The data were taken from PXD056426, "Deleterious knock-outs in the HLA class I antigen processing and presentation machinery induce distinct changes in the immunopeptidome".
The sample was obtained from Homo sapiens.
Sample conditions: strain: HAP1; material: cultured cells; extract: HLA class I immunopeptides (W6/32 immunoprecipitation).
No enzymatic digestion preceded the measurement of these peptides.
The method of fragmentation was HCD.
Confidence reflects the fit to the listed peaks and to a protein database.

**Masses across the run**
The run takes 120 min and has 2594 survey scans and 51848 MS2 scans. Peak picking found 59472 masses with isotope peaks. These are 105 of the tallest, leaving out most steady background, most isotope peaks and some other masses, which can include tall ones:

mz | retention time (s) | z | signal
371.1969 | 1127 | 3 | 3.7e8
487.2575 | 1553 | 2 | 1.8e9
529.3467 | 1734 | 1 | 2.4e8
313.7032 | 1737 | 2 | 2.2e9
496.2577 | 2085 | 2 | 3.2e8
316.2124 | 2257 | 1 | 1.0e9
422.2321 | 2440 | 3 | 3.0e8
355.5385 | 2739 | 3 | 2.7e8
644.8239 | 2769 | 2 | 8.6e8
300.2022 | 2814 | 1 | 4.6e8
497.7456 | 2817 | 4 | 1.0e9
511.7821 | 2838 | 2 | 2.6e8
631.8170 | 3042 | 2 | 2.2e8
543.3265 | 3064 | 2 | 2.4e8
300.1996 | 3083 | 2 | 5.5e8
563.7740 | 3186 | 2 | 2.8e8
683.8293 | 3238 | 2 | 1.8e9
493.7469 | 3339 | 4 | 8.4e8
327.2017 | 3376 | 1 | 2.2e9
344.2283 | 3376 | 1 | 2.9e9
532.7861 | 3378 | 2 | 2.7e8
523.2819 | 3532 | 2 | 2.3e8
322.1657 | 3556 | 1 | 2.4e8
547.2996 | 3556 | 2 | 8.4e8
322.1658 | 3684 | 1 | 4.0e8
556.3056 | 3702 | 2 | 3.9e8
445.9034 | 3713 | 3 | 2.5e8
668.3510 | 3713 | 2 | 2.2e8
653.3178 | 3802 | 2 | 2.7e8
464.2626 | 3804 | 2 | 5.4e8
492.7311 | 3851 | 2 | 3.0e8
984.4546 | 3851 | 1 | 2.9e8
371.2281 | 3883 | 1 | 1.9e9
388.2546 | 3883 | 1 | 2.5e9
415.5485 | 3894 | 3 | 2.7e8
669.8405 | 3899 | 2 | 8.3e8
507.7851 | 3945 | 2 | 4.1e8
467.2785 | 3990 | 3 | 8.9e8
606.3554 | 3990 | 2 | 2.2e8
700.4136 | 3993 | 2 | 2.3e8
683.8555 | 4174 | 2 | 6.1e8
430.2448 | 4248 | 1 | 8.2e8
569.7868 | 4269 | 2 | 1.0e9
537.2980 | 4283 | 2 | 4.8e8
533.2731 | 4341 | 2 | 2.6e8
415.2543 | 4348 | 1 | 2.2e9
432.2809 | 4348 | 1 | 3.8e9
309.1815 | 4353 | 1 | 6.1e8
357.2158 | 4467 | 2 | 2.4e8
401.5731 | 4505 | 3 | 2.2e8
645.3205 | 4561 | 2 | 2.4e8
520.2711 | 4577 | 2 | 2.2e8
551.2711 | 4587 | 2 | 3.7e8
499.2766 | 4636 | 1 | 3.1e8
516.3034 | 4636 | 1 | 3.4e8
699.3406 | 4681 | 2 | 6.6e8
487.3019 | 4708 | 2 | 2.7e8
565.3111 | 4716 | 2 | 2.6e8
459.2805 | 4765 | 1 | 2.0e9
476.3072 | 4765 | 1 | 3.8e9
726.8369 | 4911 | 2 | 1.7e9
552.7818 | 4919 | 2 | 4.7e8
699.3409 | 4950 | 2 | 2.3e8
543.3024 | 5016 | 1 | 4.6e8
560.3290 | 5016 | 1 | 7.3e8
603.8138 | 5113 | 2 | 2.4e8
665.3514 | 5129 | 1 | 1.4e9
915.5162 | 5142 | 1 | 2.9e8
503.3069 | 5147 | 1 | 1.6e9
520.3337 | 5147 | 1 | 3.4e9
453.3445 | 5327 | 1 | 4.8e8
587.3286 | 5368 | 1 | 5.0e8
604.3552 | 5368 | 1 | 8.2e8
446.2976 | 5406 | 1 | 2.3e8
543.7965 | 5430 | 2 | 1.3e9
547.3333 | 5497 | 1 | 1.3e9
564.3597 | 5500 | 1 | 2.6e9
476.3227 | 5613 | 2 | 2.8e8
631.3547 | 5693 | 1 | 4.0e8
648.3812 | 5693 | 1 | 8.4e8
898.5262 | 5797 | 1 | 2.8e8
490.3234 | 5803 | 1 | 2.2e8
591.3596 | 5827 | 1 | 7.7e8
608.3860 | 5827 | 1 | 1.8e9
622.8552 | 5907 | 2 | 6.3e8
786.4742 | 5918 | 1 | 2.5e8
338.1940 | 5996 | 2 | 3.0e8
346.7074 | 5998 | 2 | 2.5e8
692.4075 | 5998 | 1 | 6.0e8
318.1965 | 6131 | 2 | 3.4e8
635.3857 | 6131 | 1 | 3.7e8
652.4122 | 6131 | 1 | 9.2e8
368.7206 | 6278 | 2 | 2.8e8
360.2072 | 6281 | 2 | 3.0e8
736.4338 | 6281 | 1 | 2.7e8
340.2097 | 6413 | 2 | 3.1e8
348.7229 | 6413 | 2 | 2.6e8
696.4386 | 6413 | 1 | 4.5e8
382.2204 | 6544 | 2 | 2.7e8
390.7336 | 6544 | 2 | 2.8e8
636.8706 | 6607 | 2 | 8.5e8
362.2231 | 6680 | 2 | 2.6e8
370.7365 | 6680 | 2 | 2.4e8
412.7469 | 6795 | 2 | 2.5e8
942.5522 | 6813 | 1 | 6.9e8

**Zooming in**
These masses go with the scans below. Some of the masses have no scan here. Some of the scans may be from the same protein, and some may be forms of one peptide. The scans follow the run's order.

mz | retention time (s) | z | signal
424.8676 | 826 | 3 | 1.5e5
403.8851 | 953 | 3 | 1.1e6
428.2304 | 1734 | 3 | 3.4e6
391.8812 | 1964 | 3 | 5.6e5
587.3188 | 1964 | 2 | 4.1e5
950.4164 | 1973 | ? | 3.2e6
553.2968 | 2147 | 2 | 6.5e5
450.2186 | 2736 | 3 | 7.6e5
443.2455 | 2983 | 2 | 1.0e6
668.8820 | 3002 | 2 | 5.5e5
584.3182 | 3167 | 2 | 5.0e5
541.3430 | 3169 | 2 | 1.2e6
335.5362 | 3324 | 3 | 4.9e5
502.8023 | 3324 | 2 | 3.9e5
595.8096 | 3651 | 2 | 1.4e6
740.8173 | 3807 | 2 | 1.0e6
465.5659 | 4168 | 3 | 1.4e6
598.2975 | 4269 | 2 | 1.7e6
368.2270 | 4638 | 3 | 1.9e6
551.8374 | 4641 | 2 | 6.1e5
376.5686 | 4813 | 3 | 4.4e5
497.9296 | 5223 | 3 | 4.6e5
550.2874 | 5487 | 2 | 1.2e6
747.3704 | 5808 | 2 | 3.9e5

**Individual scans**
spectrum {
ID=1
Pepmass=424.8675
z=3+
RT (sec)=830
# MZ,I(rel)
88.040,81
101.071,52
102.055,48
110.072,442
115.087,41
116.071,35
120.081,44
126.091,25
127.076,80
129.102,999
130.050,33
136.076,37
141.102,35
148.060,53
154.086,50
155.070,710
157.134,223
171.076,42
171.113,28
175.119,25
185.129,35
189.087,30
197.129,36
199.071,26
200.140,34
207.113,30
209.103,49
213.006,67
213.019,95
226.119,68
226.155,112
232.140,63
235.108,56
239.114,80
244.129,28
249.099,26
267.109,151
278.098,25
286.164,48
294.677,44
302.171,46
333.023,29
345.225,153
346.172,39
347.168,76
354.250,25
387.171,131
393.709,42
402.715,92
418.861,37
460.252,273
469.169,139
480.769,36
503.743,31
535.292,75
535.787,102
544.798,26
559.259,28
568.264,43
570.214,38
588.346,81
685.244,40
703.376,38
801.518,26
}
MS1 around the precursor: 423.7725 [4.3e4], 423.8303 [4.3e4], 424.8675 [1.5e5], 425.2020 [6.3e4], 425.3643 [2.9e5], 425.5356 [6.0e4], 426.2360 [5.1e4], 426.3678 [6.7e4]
Marked peaks: y(3) 345.225; y(4) 460.252; y(5) 588.346; y(5)^2 294.677; y(6) 703.376; y(7)^2 402.715; y(9)^2 503.743; y(10)^2 568.264; b(2) 267.109; b(4) 469.169; b(5) 570.214; b(6) 685.244; y(5)-NH3^2 286.164; y(7)-H2O^2 393.709; y(10)-H2O^2 559.259; b(2)-H2O 249.099; a(2) 239.114; p-H2O^3 418.861; immonium D 88.040; immonium E 102.055; immonium H 110.072
Assignment: HESDTDKDGRL - high

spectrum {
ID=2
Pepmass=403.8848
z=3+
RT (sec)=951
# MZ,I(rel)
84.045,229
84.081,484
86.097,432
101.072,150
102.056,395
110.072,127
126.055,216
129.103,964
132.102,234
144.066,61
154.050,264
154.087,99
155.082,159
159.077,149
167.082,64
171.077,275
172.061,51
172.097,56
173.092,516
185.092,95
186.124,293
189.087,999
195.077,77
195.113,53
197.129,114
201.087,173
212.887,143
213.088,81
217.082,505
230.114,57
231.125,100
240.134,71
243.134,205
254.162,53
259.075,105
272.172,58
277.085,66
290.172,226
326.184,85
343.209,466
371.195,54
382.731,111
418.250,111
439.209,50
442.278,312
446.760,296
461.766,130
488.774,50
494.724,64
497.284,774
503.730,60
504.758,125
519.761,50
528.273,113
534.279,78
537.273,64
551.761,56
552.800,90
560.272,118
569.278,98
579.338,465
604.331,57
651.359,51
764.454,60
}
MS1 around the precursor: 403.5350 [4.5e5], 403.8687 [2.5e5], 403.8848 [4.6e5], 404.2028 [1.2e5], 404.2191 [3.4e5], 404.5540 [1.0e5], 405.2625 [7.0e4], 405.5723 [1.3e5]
Marked peaks: y(3) 343.209; y(4) 442.278; y(5) 579.338; y(5)^2 290.172; y(7) 764.454; y(7)^2 382.731; y(8)^2 418.250; y(9)^2 446.760; y(10)^2 497.284; b(2) 217.082; y(3)-NH3 326.184; y(10)-NH3^2 488.774; y(11)-H2O^2 552.800; a(2) 189.087; TGA internal 230.114; immonium E-H2O 84.045; immonium K-NH3 84.081; immonium E 102.056; immonium H 110.072
Assignment: SETGAGKHVPRA - high

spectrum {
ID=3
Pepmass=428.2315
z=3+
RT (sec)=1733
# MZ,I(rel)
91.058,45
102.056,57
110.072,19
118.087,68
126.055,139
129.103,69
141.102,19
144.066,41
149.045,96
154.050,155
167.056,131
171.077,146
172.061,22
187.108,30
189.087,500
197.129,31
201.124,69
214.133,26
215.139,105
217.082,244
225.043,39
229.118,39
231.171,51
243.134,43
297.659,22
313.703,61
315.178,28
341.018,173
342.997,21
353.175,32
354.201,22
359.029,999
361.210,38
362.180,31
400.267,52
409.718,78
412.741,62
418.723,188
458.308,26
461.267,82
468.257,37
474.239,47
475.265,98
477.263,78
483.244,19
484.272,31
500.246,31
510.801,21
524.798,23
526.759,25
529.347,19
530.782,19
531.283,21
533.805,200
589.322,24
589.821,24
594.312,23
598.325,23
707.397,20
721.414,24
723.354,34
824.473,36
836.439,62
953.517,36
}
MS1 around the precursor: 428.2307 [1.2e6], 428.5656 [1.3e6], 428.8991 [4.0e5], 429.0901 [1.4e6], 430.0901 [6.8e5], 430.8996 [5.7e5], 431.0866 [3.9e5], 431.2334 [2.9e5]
Marked peaks: y(1) 118.087; y(2) 231.171; y(7) 824.473; y(7)^2 412.741; y(8) 953.517; y(8)^2 477.263; y(9)^2 533.805; y(10)^2 598.325; b(2) 217.082; b(9)^2 526.759; y(8)-H2O^2 468.257; y(9)-H2O^2 524.798; y(10)-H2O^2 589.322; a(2) 189.087; immonium E 102.056; immonium H 110.072; y(10)-H2O^2 13C 589.821
Assignment: SEIEGRHKDIV - high

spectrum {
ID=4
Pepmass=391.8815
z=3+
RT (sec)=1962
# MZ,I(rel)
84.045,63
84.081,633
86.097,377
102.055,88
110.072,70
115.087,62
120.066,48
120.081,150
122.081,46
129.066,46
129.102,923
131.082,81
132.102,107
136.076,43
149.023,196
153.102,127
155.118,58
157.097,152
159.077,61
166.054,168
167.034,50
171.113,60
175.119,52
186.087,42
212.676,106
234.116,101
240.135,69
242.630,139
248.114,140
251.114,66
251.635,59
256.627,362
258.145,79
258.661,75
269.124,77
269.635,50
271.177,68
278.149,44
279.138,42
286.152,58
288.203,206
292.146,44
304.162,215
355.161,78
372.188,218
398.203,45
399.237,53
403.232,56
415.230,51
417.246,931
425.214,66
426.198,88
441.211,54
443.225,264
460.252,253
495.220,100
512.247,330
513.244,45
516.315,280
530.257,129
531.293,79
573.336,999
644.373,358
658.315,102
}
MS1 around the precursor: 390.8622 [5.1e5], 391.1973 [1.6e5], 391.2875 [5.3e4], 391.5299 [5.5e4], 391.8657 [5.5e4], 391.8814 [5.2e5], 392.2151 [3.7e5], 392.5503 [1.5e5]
Marked peaks: y(1) 132.102; y(2) 288.203; y(3) 417.246; y(4) 516.315; y(4)^2 258.661; y(5) 573.336; y(6) 644.373; b(2) 258.145; b(3) 372.188; b(4) 443.225; b(5) 530.257; b(7) 658.315; y(2)-NH3 271.177; y(3)-H2O 399.237; b(2)-H2O 240.135; b(3)-NH3 355.161; b(4)-H2O 425.214; b(4)-NH3 426.198; b(5)-H2O 512.247; b(5)-H2O^2 256.627; b(6)-H2O^2 292.146; a(4) 415.230; AG internal 129.066; GV-CO internal 129.102; AS-CO internal 131.082; GV internal 157.097; AS internal 159.077; NA internal 186.087; ER internal 286.152; immonium E-H2O 84.045; immonium K-NH3 84.081; immonium L/I 86.097; immonium E 102.055
Assignment: KENASAGVERL - high

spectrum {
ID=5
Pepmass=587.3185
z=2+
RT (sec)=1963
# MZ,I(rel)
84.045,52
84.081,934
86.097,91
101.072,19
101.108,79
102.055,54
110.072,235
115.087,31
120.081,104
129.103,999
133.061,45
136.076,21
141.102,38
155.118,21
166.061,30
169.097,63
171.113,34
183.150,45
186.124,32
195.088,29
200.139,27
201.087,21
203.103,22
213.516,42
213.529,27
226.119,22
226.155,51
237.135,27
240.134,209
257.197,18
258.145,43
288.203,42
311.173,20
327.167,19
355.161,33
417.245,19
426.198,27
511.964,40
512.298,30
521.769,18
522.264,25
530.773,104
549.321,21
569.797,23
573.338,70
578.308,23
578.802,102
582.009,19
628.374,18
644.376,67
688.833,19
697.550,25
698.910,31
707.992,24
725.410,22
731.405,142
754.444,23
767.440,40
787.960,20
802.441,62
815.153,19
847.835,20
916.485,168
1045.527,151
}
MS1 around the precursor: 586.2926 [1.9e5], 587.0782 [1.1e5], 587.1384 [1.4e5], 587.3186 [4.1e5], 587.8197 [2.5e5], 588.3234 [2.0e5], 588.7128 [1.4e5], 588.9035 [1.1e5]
The same neutral mass as scan 4, at another charge and at about the same time. The peaks in common include that scan's b(2), y(2), y(3), y(5) and y(6).
Marked peaks: y(2) 288.203; y(3) 417.245; y(5) 573.338; y(6) 644.376; y(7) 731.405; y(8) 802.441; y(9) 916.485; y(10) 1045.527; b(2) 258.145; b(10)^2 521.769; b(2)-H2O 240.134; b(3)-NH3 355.161; b(4)-NH3 426.198; a(1) 101.108; p-H2O^2 578.308; p-NH3^2 578.802; immonium E-H2O 84.045; immonium K-NH3 84.081; immonium L/I 86.097; immonium E 102.055
Assignment: KENASAGVERL - high

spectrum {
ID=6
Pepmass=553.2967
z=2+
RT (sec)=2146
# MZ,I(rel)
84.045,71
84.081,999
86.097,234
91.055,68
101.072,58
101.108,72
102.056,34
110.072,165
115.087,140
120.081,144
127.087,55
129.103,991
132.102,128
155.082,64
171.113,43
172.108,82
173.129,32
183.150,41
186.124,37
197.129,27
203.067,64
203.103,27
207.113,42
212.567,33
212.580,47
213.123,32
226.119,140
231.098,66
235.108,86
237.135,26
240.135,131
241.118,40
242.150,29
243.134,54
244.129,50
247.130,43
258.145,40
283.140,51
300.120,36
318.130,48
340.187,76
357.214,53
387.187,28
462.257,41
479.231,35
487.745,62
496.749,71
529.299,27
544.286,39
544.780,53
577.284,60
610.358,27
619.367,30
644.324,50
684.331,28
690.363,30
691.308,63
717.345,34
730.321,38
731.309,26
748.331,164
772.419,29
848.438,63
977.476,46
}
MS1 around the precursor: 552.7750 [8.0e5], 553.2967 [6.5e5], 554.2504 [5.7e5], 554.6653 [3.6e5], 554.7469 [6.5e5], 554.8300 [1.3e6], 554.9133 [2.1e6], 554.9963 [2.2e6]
Marked peaks: y(1) 132.102; y(2) 247.130; y(4) 462.257; y(5) 577.284; y(6) 690.363; y(8) 848.438; y(9) 977.476; b(2) 258.145; b(5) 529.299; b(6) 644.324; b(7) 772.419; b(9)^2 487.745; b(2)-H2O 240.135; b(2)-NH3 241.118; b(9)-NH3^2 479.231; a(1) 101.108; p-H2O^2 544.286; p-NH3^2 544.780; LDK internal 357.214; SALD internal 387.187; immonium E-H2O 84.045; immonium K-NH3 84.081; immonium L/I 86.097; immonium E 102.056
Assignment: KESALDKSDL - fairly high

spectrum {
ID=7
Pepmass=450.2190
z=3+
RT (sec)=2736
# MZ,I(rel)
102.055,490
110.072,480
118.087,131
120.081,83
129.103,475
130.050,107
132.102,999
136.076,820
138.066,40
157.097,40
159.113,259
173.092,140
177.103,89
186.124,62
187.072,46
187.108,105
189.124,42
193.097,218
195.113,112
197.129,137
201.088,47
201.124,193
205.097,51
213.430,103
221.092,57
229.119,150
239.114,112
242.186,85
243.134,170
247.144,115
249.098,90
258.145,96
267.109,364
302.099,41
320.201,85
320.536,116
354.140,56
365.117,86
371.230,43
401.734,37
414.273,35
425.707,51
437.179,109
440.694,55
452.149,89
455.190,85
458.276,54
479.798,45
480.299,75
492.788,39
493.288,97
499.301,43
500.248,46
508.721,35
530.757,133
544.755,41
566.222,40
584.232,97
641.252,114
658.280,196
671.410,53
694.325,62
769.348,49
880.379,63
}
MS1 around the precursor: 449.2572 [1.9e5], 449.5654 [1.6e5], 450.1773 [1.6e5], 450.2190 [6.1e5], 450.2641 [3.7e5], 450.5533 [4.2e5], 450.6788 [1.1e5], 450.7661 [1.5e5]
Marked peaks: y(1) 132.102; b(2) 267.109; b(3) 354.140; b(4) 455.190; b(5) 584.232; b(6) 641.252; b(7) 769.348; b(10)^2 544.755; y(2)-H2O 243.134; b(2)-H2O 249.098; b(4)-H2O 437.179; b(5)-H2O 566.222; b(8)-H2O^2 425.707; a(2) 239.114; VG-CO internal 129.103; VG internal 157.097; GK internal 186.124; EG internal 187.072; GY-CO internal 193.097; GY internal 221.092; immonium E 102.055; immonium H 110.072; immonium Y 136.076
Assignment: HESTEGKVGYEL - high

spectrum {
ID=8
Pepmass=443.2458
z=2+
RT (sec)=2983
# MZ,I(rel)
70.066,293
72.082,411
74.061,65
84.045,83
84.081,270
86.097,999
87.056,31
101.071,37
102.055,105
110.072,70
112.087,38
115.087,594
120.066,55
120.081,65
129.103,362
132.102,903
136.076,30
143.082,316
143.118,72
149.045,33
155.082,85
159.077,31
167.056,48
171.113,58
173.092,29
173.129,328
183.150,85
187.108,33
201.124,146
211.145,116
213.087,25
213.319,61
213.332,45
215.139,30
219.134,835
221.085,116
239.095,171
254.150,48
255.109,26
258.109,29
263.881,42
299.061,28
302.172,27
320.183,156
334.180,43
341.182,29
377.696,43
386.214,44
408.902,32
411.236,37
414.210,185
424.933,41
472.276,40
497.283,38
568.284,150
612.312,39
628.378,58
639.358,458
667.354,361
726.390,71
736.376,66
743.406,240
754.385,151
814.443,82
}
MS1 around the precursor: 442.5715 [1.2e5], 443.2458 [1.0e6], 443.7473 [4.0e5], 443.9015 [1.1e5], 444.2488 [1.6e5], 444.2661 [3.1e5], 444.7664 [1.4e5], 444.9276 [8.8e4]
Marked peaks: y(1) 132.102; y(2) 219.134; y(5) 472.276; y(6) 628.378; y(7) 743.406; y(8) 814.443; b(2) 143.082; b(3) 258.109; b(4) 414.210; b(6) 568.284; b(7) 667.354; b(7)^2 334.180; b(8) 754.385; b(8)^2 377.696; y(2)-H2O 201.124; b(8)-H2O 736.376; a(2) 115.087; a(4) 386.214; a(7) 639.358; a(8) 726.390; PG internal 155.082; VS internal 187.108; PGV internal 254.150; PGVS internal 341.182; immonium P 70.066; immonium V 72.082; immonium L/I 86.097; immonium R-NH3 112.087
Assignment: AADRPGVSL - high

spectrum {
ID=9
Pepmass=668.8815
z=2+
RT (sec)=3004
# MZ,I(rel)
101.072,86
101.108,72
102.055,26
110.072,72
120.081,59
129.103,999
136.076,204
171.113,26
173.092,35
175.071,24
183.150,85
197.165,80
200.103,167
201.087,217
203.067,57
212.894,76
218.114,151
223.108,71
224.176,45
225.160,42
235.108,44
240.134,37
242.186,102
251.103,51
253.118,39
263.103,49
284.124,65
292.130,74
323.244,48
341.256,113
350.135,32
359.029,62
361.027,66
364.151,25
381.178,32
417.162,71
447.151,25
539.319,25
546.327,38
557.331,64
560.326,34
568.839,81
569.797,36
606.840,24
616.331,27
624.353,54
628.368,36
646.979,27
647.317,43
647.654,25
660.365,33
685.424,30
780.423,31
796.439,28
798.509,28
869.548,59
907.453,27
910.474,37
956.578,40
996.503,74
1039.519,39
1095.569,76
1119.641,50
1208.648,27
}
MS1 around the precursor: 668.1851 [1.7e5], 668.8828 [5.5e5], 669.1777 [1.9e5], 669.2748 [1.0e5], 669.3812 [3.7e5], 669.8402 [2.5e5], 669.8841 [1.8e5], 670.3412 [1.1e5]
Marked peaks: y(2) 218.114; y(3) 381.178; y(7) 780.423; y(9) 996.503; y(10) 1095.569; y(11) 1208.648; b(2) 242.186; b(3) 341.256; b(5) 557.331; b(6) 685.424; b(7) 798.509; b(8) 869.548; b(9) 956.578; b(10) 1119.641; b(10)^2 560.326; b(11)^2 624.353; y(2)-H2O 200.103; y(2)-NH3 201.087; y(3)-NH3 364.151; b(2)-H2O 224.176; b(2)-NH3 225.160; b(3)-H2O 323.244; b(5)-H2O 539.319; a(1) 101.108; p-NH3^2 660.365; immonium Q 101.072; immonium E 102.055; immonium Y 136.076
Assignment: KLVSEKLASYQA - high

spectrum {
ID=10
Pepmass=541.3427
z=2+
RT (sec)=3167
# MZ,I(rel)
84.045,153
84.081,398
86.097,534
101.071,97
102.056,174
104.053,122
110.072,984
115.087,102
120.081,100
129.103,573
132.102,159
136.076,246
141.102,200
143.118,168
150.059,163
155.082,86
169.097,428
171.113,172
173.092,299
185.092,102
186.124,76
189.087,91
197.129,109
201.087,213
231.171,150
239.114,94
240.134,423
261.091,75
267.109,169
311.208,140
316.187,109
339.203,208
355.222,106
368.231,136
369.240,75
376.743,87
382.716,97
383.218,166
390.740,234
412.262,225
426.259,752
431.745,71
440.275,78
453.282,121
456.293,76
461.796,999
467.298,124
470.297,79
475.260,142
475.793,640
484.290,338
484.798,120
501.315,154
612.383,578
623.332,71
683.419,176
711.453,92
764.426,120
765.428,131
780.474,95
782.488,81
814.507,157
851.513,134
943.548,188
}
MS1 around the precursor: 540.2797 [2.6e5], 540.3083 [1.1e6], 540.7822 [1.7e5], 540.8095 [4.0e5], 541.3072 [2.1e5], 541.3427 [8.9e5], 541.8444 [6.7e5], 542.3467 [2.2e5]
Marked peaks: y(1) 132.102; y(2) 231.171; y(5) 470.297; b(4) 484.290; b(5) 612.383; b(6)^2 355.222; b(7) 780.474; b(7)^2 390.740; b(8) 851.513; b(8)^2 426.259; b(9)^2 475.793; a(4) 456.293; PAA internal 240.134; PAAV internal 339.203; KPAA internal 368.231; immonium E-H2O 84.045; immonium K-NH3 84.081; immonium L/I 86.097; immonium E 102.056
Assignment: REVVKPAAVL - high

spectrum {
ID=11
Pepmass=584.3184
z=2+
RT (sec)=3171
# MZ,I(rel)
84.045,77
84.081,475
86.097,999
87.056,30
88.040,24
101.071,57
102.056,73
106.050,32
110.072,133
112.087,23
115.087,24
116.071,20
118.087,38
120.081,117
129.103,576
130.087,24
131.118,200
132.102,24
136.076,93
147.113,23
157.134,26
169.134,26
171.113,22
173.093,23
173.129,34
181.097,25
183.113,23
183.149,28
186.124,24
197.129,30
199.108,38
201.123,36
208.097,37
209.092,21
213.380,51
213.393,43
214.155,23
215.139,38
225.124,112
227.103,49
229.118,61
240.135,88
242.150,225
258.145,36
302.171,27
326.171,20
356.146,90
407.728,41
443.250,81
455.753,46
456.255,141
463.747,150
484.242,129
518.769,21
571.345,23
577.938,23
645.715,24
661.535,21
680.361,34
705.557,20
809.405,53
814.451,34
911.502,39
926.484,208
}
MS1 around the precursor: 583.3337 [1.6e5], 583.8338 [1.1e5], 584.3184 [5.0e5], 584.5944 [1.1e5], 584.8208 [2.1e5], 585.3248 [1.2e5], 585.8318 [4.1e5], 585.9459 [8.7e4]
Marked peaks: y(1) 118.087; y(4) 443.250; y(5) 571.345; y(8) 926.484; y(8)^2 463.747; b(2) 242.150; y(2)-H2O 229.118; y(9)-H2O^2 518.769; b(2)-NH3 225.124; a(2) 214.155; PVE internal 326.171; PEE internal 356.146; PEEK internal 484.242; PEEKPV internal 680.361; immonium E-H2O 84.045; immonium K-NH3 84.081; immonium L/I 86.097; immonium Q 101.071; immonium E 102.056
Assignment: IQPEEKPVEV - medium

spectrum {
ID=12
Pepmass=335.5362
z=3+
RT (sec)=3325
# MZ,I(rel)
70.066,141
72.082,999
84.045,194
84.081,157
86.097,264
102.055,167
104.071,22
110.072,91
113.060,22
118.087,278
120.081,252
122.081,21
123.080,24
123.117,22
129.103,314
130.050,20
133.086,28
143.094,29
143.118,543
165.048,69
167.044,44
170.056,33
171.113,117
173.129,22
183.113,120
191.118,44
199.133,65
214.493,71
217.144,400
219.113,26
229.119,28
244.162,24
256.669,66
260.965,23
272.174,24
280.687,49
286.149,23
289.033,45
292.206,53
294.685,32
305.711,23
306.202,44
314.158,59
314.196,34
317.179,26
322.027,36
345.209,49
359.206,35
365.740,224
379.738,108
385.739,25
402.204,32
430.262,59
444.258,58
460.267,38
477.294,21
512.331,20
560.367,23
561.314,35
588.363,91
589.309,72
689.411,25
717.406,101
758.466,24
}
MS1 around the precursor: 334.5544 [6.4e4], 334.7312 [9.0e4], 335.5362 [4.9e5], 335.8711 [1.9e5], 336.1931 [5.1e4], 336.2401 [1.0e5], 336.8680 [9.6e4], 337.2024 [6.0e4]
Marked peaks: y(1) 118.087; b(2) 171.113; b(5) 512.331; b(5)^2 256.669; b(6)^2 306.202; b(7) 758.466; b(7)^2 379.738; b(8)^2 444.258; y(2)-H2O 229.119; a(2) 143.118; GRVF internal 460.267; immonium V 72.082; immonium E-H2O 84.045; immonium K-NH3 84.081; immonium L/I 86.097; immonium E 102.055; immonium F 120.081
Assignment: GLKGRVFEV - high

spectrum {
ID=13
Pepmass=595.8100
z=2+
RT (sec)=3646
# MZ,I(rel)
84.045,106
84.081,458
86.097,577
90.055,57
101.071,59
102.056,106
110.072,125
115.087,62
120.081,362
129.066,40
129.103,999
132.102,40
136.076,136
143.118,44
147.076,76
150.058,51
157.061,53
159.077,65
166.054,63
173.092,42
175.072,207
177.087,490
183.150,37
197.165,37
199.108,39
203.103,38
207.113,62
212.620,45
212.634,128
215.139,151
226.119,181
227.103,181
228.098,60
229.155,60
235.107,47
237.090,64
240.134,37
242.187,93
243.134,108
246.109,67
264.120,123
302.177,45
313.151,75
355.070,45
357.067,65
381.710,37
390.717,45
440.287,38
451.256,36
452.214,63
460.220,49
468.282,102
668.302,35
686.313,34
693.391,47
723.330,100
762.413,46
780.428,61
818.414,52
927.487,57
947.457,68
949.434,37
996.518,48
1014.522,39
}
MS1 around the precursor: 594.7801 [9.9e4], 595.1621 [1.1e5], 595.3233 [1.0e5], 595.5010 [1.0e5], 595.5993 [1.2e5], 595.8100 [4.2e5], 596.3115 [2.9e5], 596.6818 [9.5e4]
Marked peaks: y(1) 90.055; y(2) 177.087; y(3) 264.120; y(7) 723.330; y(9) 949.434; b(2) 242.187; b(4) 468.282; b(6) 693.391; b(7) 780.428; b(7)^2 390.717; b(8) 927.487; b(9) 1014.522; y(2)-H2O 159.077; y(3)-H2O 246.109; b(4)-NH3 451.256; b(7)-H2O 762.413; b(7)-H2O^2 381.710; b(9)-H2O 996.518; a(4) 440.287; PQS internal 313.151; PEPQ internal 452.214; PQSF internal 460.220; PEPQSF internal 686.313; immonium E-H2O 84.045; immonium K-NH3 84.081; immonium L/I 86.097; immonium Q 101.071; immonium E 102.056; immonium F 120.081
Assignment: KLPEPQSFSSA - high

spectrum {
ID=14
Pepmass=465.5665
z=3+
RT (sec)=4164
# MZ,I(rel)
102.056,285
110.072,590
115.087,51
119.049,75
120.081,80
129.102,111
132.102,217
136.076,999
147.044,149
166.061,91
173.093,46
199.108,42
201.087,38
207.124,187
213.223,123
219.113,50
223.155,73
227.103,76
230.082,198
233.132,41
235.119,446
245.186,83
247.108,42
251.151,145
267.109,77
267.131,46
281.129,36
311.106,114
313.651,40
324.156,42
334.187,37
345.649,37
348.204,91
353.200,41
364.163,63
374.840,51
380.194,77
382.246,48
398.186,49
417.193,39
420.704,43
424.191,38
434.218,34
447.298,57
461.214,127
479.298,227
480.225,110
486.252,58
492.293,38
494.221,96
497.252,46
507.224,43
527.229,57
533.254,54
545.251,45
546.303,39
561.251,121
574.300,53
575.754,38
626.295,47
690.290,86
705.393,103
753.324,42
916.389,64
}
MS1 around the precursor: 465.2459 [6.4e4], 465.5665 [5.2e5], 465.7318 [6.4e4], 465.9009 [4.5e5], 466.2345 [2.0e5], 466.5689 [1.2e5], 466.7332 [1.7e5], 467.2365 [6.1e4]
Marked peaks: y(1) 132.102; y(2) 245.186; y(3) 382.246; y(4) 479.298; y(6) 705.393; y(6)^2 353.200; y(8)^2 486.252; b(2) 311.106; b(3) 424.191; b(4) 561.251; b(4)^2 281.129; b(5) 690.290; b(5)^2 345.649; b(7) 916.389; b(8)^2 507.224; b(9)^2 575.754; b(2)-CH4SO 247.108; b(4)-CH4SO 497.252; b(5)-CH4SO 626.295; a(4) 533.254; EP-CO internal 199.108; PH-CO internal 207.124; IH-CO internal 223.155; EP internal 227.103; PH internal 235.119; IH internal 251.151; HE internal 267.109; PEP internal 324.156; PHI internal 348.204; HEP internal 364.163; IHE internal 380.194; M[Oxidation]IH internal 398.186; PEPH internal 461.214; M[Oxidation]IHE internal 527.229; PEPHI internal 574.300; immonium E 102.056; immonium H 110.072; immonium Y 136.076
Assignment: YM[Oxidation]IHEPEPHIL - high

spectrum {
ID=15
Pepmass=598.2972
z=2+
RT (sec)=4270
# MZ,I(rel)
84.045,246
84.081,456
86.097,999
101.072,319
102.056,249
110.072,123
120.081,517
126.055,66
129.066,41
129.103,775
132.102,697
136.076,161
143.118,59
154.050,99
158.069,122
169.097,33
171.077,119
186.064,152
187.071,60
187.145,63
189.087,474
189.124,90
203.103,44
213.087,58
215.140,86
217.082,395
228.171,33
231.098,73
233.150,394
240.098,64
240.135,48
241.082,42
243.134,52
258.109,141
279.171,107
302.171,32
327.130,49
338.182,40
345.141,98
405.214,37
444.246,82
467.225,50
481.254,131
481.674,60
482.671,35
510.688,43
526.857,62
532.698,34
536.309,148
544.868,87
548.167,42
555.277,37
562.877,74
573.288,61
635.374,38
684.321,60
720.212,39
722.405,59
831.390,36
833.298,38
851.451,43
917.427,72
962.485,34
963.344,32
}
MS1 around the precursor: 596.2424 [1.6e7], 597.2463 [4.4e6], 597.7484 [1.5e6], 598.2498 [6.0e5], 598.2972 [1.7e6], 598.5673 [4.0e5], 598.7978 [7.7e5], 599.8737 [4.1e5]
Marked peaks: y(1) 132.102; y(2) 279.171; y(4) 536.309; y(5) 635.374; y(6) 722.405; y(7) 851.451; b(2) 217.082; b(3) 345.141; b(8) 917.427; y(8)-NH3 962.485; y(8)-H2O^2 481.254; b(3)-H2O 327.130; a(2) 189.087; VK internal 228.171; EQ-H2O internal 240.098; EQ internal 258.109; KEF internal 405.214; ESVK internal 444.246; immonium E-H2O 84.045; immonium K-NH3 84.081; immonium L/I 86.097; immonium Q 101.072; immonium E 102.056; immonium F 120.081
Assignment: SEQESVKEFL - high

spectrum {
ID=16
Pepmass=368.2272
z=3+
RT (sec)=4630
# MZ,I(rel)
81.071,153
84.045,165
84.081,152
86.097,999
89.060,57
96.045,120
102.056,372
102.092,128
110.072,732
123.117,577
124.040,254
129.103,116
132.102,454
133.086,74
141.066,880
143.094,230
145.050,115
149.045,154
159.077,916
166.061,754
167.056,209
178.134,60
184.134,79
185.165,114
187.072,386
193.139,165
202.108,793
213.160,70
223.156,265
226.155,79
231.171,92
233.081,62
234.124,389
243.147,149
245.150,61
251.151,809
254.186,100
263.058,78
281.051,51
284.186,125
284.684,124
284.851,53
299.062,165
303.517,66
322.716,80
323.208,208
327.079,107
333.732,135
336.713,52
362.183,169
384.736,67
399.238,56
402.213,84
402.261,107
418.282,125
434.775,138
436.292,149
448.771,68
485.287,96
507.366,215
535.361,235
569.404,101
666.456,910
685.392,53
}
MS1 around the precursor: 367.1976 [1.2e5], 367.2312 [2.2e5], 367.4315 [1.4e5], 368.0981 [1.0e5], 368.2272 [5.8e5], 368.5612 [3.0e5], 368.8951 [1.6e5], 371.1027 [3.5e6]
Marked peaks: y(1) 132.102; y(2) 231.171; y(5) 569.404; y(6) 666.456; y(6)^2 333.732; y(7)^2 402.261; b(2) 187.072; y(2)-H2O 213.160; a(2) 159.077; PPK internal 323.208; PPKL internal 436.292; PPKLV internal 535.361; immonium E-H2O 84.045; immonium K-NH3 84.081; immonium L/I 86.097; immonium E 102.056; immonium H 110.072
Assignment: GEIHPPKLVL - high

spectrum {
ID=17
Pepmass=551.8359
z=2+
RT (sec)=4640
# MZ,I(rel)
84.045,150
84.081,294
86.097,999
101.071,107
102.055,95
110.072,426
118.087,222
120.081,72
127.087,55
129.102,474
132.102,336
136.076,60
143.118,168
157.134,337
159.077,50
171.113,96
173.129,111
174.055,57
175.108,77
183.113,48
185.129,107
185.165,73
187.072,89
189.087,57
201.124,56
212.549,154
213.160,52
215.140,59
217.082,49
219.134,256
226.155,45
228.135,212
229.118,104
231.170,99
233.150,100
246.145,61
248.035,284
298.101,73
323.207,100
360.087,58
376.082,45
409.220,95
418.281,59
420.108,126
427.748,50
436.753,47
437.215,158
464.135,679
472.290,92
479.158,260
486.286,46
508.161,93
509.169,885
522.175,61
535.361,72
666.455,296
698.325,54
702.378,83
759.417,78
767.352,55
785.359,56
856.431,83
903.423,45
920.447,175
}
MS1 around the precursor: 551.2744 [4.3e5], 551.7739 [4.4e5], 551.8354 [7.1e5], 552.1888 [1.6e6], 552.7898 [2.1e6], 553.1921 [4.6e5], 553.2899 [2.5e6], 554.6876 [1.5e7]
The same neutral mass as scan 16, in a different charge state and at about the same time. Recurring here: scan 16's b(2), y(1), y(2) and y(6).
Marked peaks: y(1) 132.102; y(2) 231.170; y(6) 666.455; b(2) 187.072; b(4) 437.215; b(7) 759.417; b(8)^2 436.753; b(9)^2 486.286; y(2)-H2O 213.160; b(8)-H2O^2 427.748; a(2) 159.077; a(4) 409.220; PPK internal 323.207; PPKLV internal 535.361; immonium E-H2O 84.045; immonium K-NH3 84.081; immonium L/I 86.097; immonium E 102.055; immonium H 110.072
Assignment: GEIHPPKLVL - high

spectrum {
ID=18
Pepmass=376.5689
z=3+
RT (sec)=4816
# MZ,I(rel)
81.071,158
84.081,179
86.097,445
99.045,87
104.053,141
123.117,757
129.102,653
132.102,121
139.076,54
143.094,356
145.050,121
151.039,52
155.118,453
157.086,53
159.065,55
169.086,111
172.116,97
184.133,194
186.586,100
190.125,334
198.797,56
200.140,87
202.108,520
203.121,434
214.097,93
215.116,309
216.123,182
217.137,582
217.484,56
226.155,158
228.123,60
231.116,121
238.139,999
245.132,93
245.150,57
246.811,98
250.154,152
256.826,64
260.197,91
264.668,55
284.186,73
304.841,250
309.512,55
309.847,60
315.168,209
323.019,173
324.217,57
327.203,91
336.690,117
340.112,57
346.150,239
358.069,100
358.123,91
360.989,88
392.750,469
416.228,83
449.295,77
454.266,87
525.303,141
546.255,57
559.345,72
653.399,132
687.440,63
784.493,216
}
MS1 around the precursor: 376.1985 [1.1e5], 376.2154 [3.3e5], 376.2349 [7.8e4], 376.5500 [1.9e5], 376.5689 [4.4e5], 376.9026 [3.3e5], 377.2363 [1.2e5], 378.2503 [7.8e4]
Marked peaks: y(1) 132.102; y(2) 260.197; y(5) 559.345; y(6) 687.440; y(7) 784.493; y(7)^2 392.750; y(8)^2 449.295; b(2) 231.116; a(2) 203.121; immonium K-NH3 84.081; immonium L/I 86.097; immonium M 104.053
Assignment: VMLPKDIAKL - high

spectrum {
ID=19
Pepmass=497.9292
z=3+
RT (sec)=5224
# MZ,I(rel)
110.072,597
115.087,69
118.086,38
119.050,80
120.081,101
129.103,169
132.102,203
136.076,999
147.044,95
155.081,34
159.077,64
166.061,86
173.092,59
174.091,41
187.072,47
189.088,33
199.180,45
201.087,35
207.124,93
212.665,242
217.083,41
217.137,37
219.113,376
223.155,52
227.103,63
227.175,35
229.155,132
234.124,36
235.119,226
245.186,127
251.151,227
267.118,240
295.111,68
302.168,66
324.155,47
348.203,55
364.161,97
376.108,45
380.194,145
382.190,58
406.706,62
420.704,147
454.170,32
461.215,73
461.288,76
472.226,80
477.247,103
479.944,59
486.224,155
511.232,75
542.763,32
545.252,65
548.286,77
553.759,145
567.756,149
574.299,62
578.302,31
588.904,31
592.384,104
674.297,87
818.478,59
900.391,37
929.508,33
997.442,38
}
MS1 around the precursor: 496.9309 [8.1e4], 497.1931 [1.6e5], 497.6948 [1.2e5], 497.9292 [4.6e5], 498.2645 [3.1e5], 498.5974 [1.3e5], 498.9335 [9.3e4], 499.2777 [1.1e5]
Marked peaks: y(1) 132.102; y(2) 245.186; y(5) 592.384; y(7) 818.478; b(2) 295.111; b(4) 545.252; b(5) 674.297; b(7) 900.391; b(8) 997.442; b(9)^2 567.756; y(2)-H2O 227.175; y(8)-H2O 929.508; a(2) 267.118; PH-CO internal 207.124; IH-CO internal 223.155; EP internal 227.103; PH internal 235.119; IH internal 251.151; PEP internal 324.155; PHI internal 348.203; HEP internal 364.161; IHE internal 380.194; MIH internal 382.190; PEPH internal 461.215; PHIL internal 461.288; IHEP internal 477.247; MIHE internal 511.232; PEPHI internal 574.299; immonium H 110.072; immonium Y 136.076
Assignment: YMIHEPEPHILL - high

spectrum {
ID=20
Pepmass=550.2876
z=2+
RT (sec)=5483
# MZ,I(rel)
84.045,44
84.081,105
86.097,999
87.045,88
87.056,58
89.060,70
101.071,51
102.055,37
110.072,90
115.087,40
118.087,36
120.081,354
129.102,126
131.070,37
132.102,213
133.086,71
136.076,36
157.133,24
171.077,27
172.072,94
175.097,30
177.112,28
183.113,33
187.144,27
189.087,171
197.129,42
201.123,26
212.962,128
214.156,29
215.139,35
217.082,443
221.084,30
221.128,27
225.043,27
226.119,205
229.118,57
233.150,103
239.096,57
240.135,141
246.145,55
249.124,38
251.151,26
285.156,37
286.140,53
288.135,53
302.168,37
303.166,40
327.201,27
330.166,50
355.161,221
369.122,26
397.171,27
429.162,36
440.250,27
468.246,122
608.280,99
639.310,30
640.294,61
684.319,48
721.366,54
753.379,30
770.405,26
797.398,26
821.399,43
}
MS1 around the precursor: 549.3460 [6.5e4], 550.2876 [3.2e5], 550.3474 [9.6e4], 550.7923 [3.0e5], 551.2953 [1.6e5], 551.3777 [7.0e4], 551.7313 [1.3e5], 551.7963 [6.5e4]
Marked peaks: y(1) 132.102; y(2) 246.145; y(3) 303.166; y(7) 770.405; b(2) 217.082; b(3) 330.166; b(6) 684.319; b(7) 797.398; y(2)-NH3 229.118; y(3)-H2O 285.156; y(3)-NH3 286.140; y(7)-NH3 753.379; a(2) 189.087; a(3) 302.168; GN internal 172.072; PQ internal 226.119; PQE internal 355.161; ELPQ internal 468.246; PQEIGN internal 639.310; immonium E-H2O 84.045; immonium L/I 86.097; immonium N 87.056; immonium Q 101.071; immonium E 102.055
Assignment: SELPQEIGNL - high

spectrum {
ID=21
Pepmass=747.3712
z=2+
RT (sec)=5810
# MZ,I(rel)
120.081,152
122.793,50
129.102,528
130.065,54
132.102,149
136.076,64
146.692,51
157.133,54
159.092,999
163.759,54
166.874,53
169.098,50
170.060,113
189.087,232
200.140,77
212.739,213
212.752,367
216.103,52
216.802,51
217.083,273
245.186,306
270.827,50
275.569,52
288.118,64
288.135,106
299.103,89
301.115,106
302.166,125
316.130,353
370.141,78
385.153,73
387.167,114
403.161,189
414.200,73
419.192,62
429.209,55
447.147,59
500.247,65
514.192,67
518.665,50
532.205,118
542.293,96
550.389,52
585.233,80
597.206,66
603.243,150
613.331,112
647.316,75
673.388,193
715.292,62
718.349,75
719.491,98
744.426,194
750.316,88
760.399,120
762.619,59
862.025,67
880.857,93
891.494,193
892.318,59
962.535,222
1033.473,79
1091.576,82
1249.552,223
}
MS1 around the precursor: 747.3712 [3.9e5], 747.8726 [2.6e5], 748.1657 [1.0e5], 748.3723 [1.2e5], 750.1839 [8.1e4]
Marked peaks: y(1) 132.102; y(2) 245.186; y(6) 673.388; y(7) 744.426; y(8) 891.494; y(9) 962.535; y(10) 1091.576; b(2) 217.083; b(3) 403.161; b(4) 532.205; b(5) 603.243; b(6) 750.316; b(11) 1249.552; b(3)-H2O 385.153; b(4)-H2O 514.192; b(5)-H2O 585.233; a(2) 189.087; AK internal 200.140; EW-CO internal 288.135; NGE internal 301.115; EW internal 316.130; WEA internal 387.167; NGEI internal 414.200; EAFA internal 419.192; KNGE internal 429.209; immonium F 120.081; immonium W 159.092
Assignment: SEWEAFAKNGEIL - high

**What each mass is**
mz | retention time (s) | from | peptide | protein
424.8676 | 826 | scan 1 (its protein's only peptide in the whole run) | HESDTDKDGRL | RCN3 (rests on one peptide)
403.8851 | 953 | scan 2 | SETGAGKHVPRA | TUBA1A (or a close relative)
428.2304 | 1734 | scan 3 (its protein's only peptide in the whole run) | SEIEGRHKDIV | STX3 (rests on one peptide)
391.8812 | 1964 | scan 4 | KENASAGVERL | RAB13
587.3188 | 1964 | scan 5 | KENASAGVERL | RAB13
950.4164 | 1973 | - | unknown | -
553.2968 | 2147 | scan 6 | KESALDKSDL | ZNF148
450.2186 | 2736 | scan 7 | HESTEGKVGYEL | PRPF31
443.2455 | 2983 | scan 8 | AADRPGVSL | ARHGAP10
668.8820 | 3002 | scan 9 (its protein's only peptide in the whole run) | KLVSEKLASYQA | MYC (rests on one peptide)
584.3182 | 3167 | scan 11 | IQPEEKPVEV (uncertain) | SPART, if the peptide is right
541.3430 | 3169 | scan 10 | REVVKPAAVL | SECISBP2
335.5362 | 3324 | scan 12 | GLKGRVFEV | RPS3A
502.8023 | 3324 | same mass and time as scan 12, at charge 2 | GLKGRVFEV | RPS3A
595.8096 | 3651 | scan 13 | KLPEPQSFSSA | SPART
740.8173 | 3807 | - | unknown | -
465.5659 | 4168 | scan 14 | YM[Oxidation]IHEPEPHIL | CKS1B (or a close relative)
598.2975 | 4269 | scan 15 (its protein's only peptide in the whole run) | SEQESVKEFL | PRKACA (rests on one peptide)
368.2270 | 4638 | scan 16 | GEIHPPKLVL | ZNF148
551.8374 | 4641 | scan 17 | GEIHPPKLVL | ZNF148
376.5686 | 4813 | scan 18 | VMLPKDIAKL | CKS1B
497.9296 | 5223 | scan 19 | YMIHEPEPHILL | CKS1B (or a close relative)
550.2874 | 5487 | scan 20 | SELPQEIGNL | LRRC1
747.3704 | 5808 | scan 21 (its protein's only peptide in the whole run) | SEWEAFAKNGEIL | TMX4 (rests on one peptide)

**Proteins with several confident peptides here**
- Scans 6, 16 and 17: 2 peptides of Zinc finger protein 148 (ZNF148, Q9UQR1). These scans cover residues 329-338 and 383-392 of its 794 residues.
- Scans 14, 18 and 19: 3 peptides of Cyclin-dependent kinases regulatory subunit 1 (CKS1B, P61024). These scans cover residues 22-31 and 57-68 of its 79 residues. 2 of the peptides could also come from a close relative.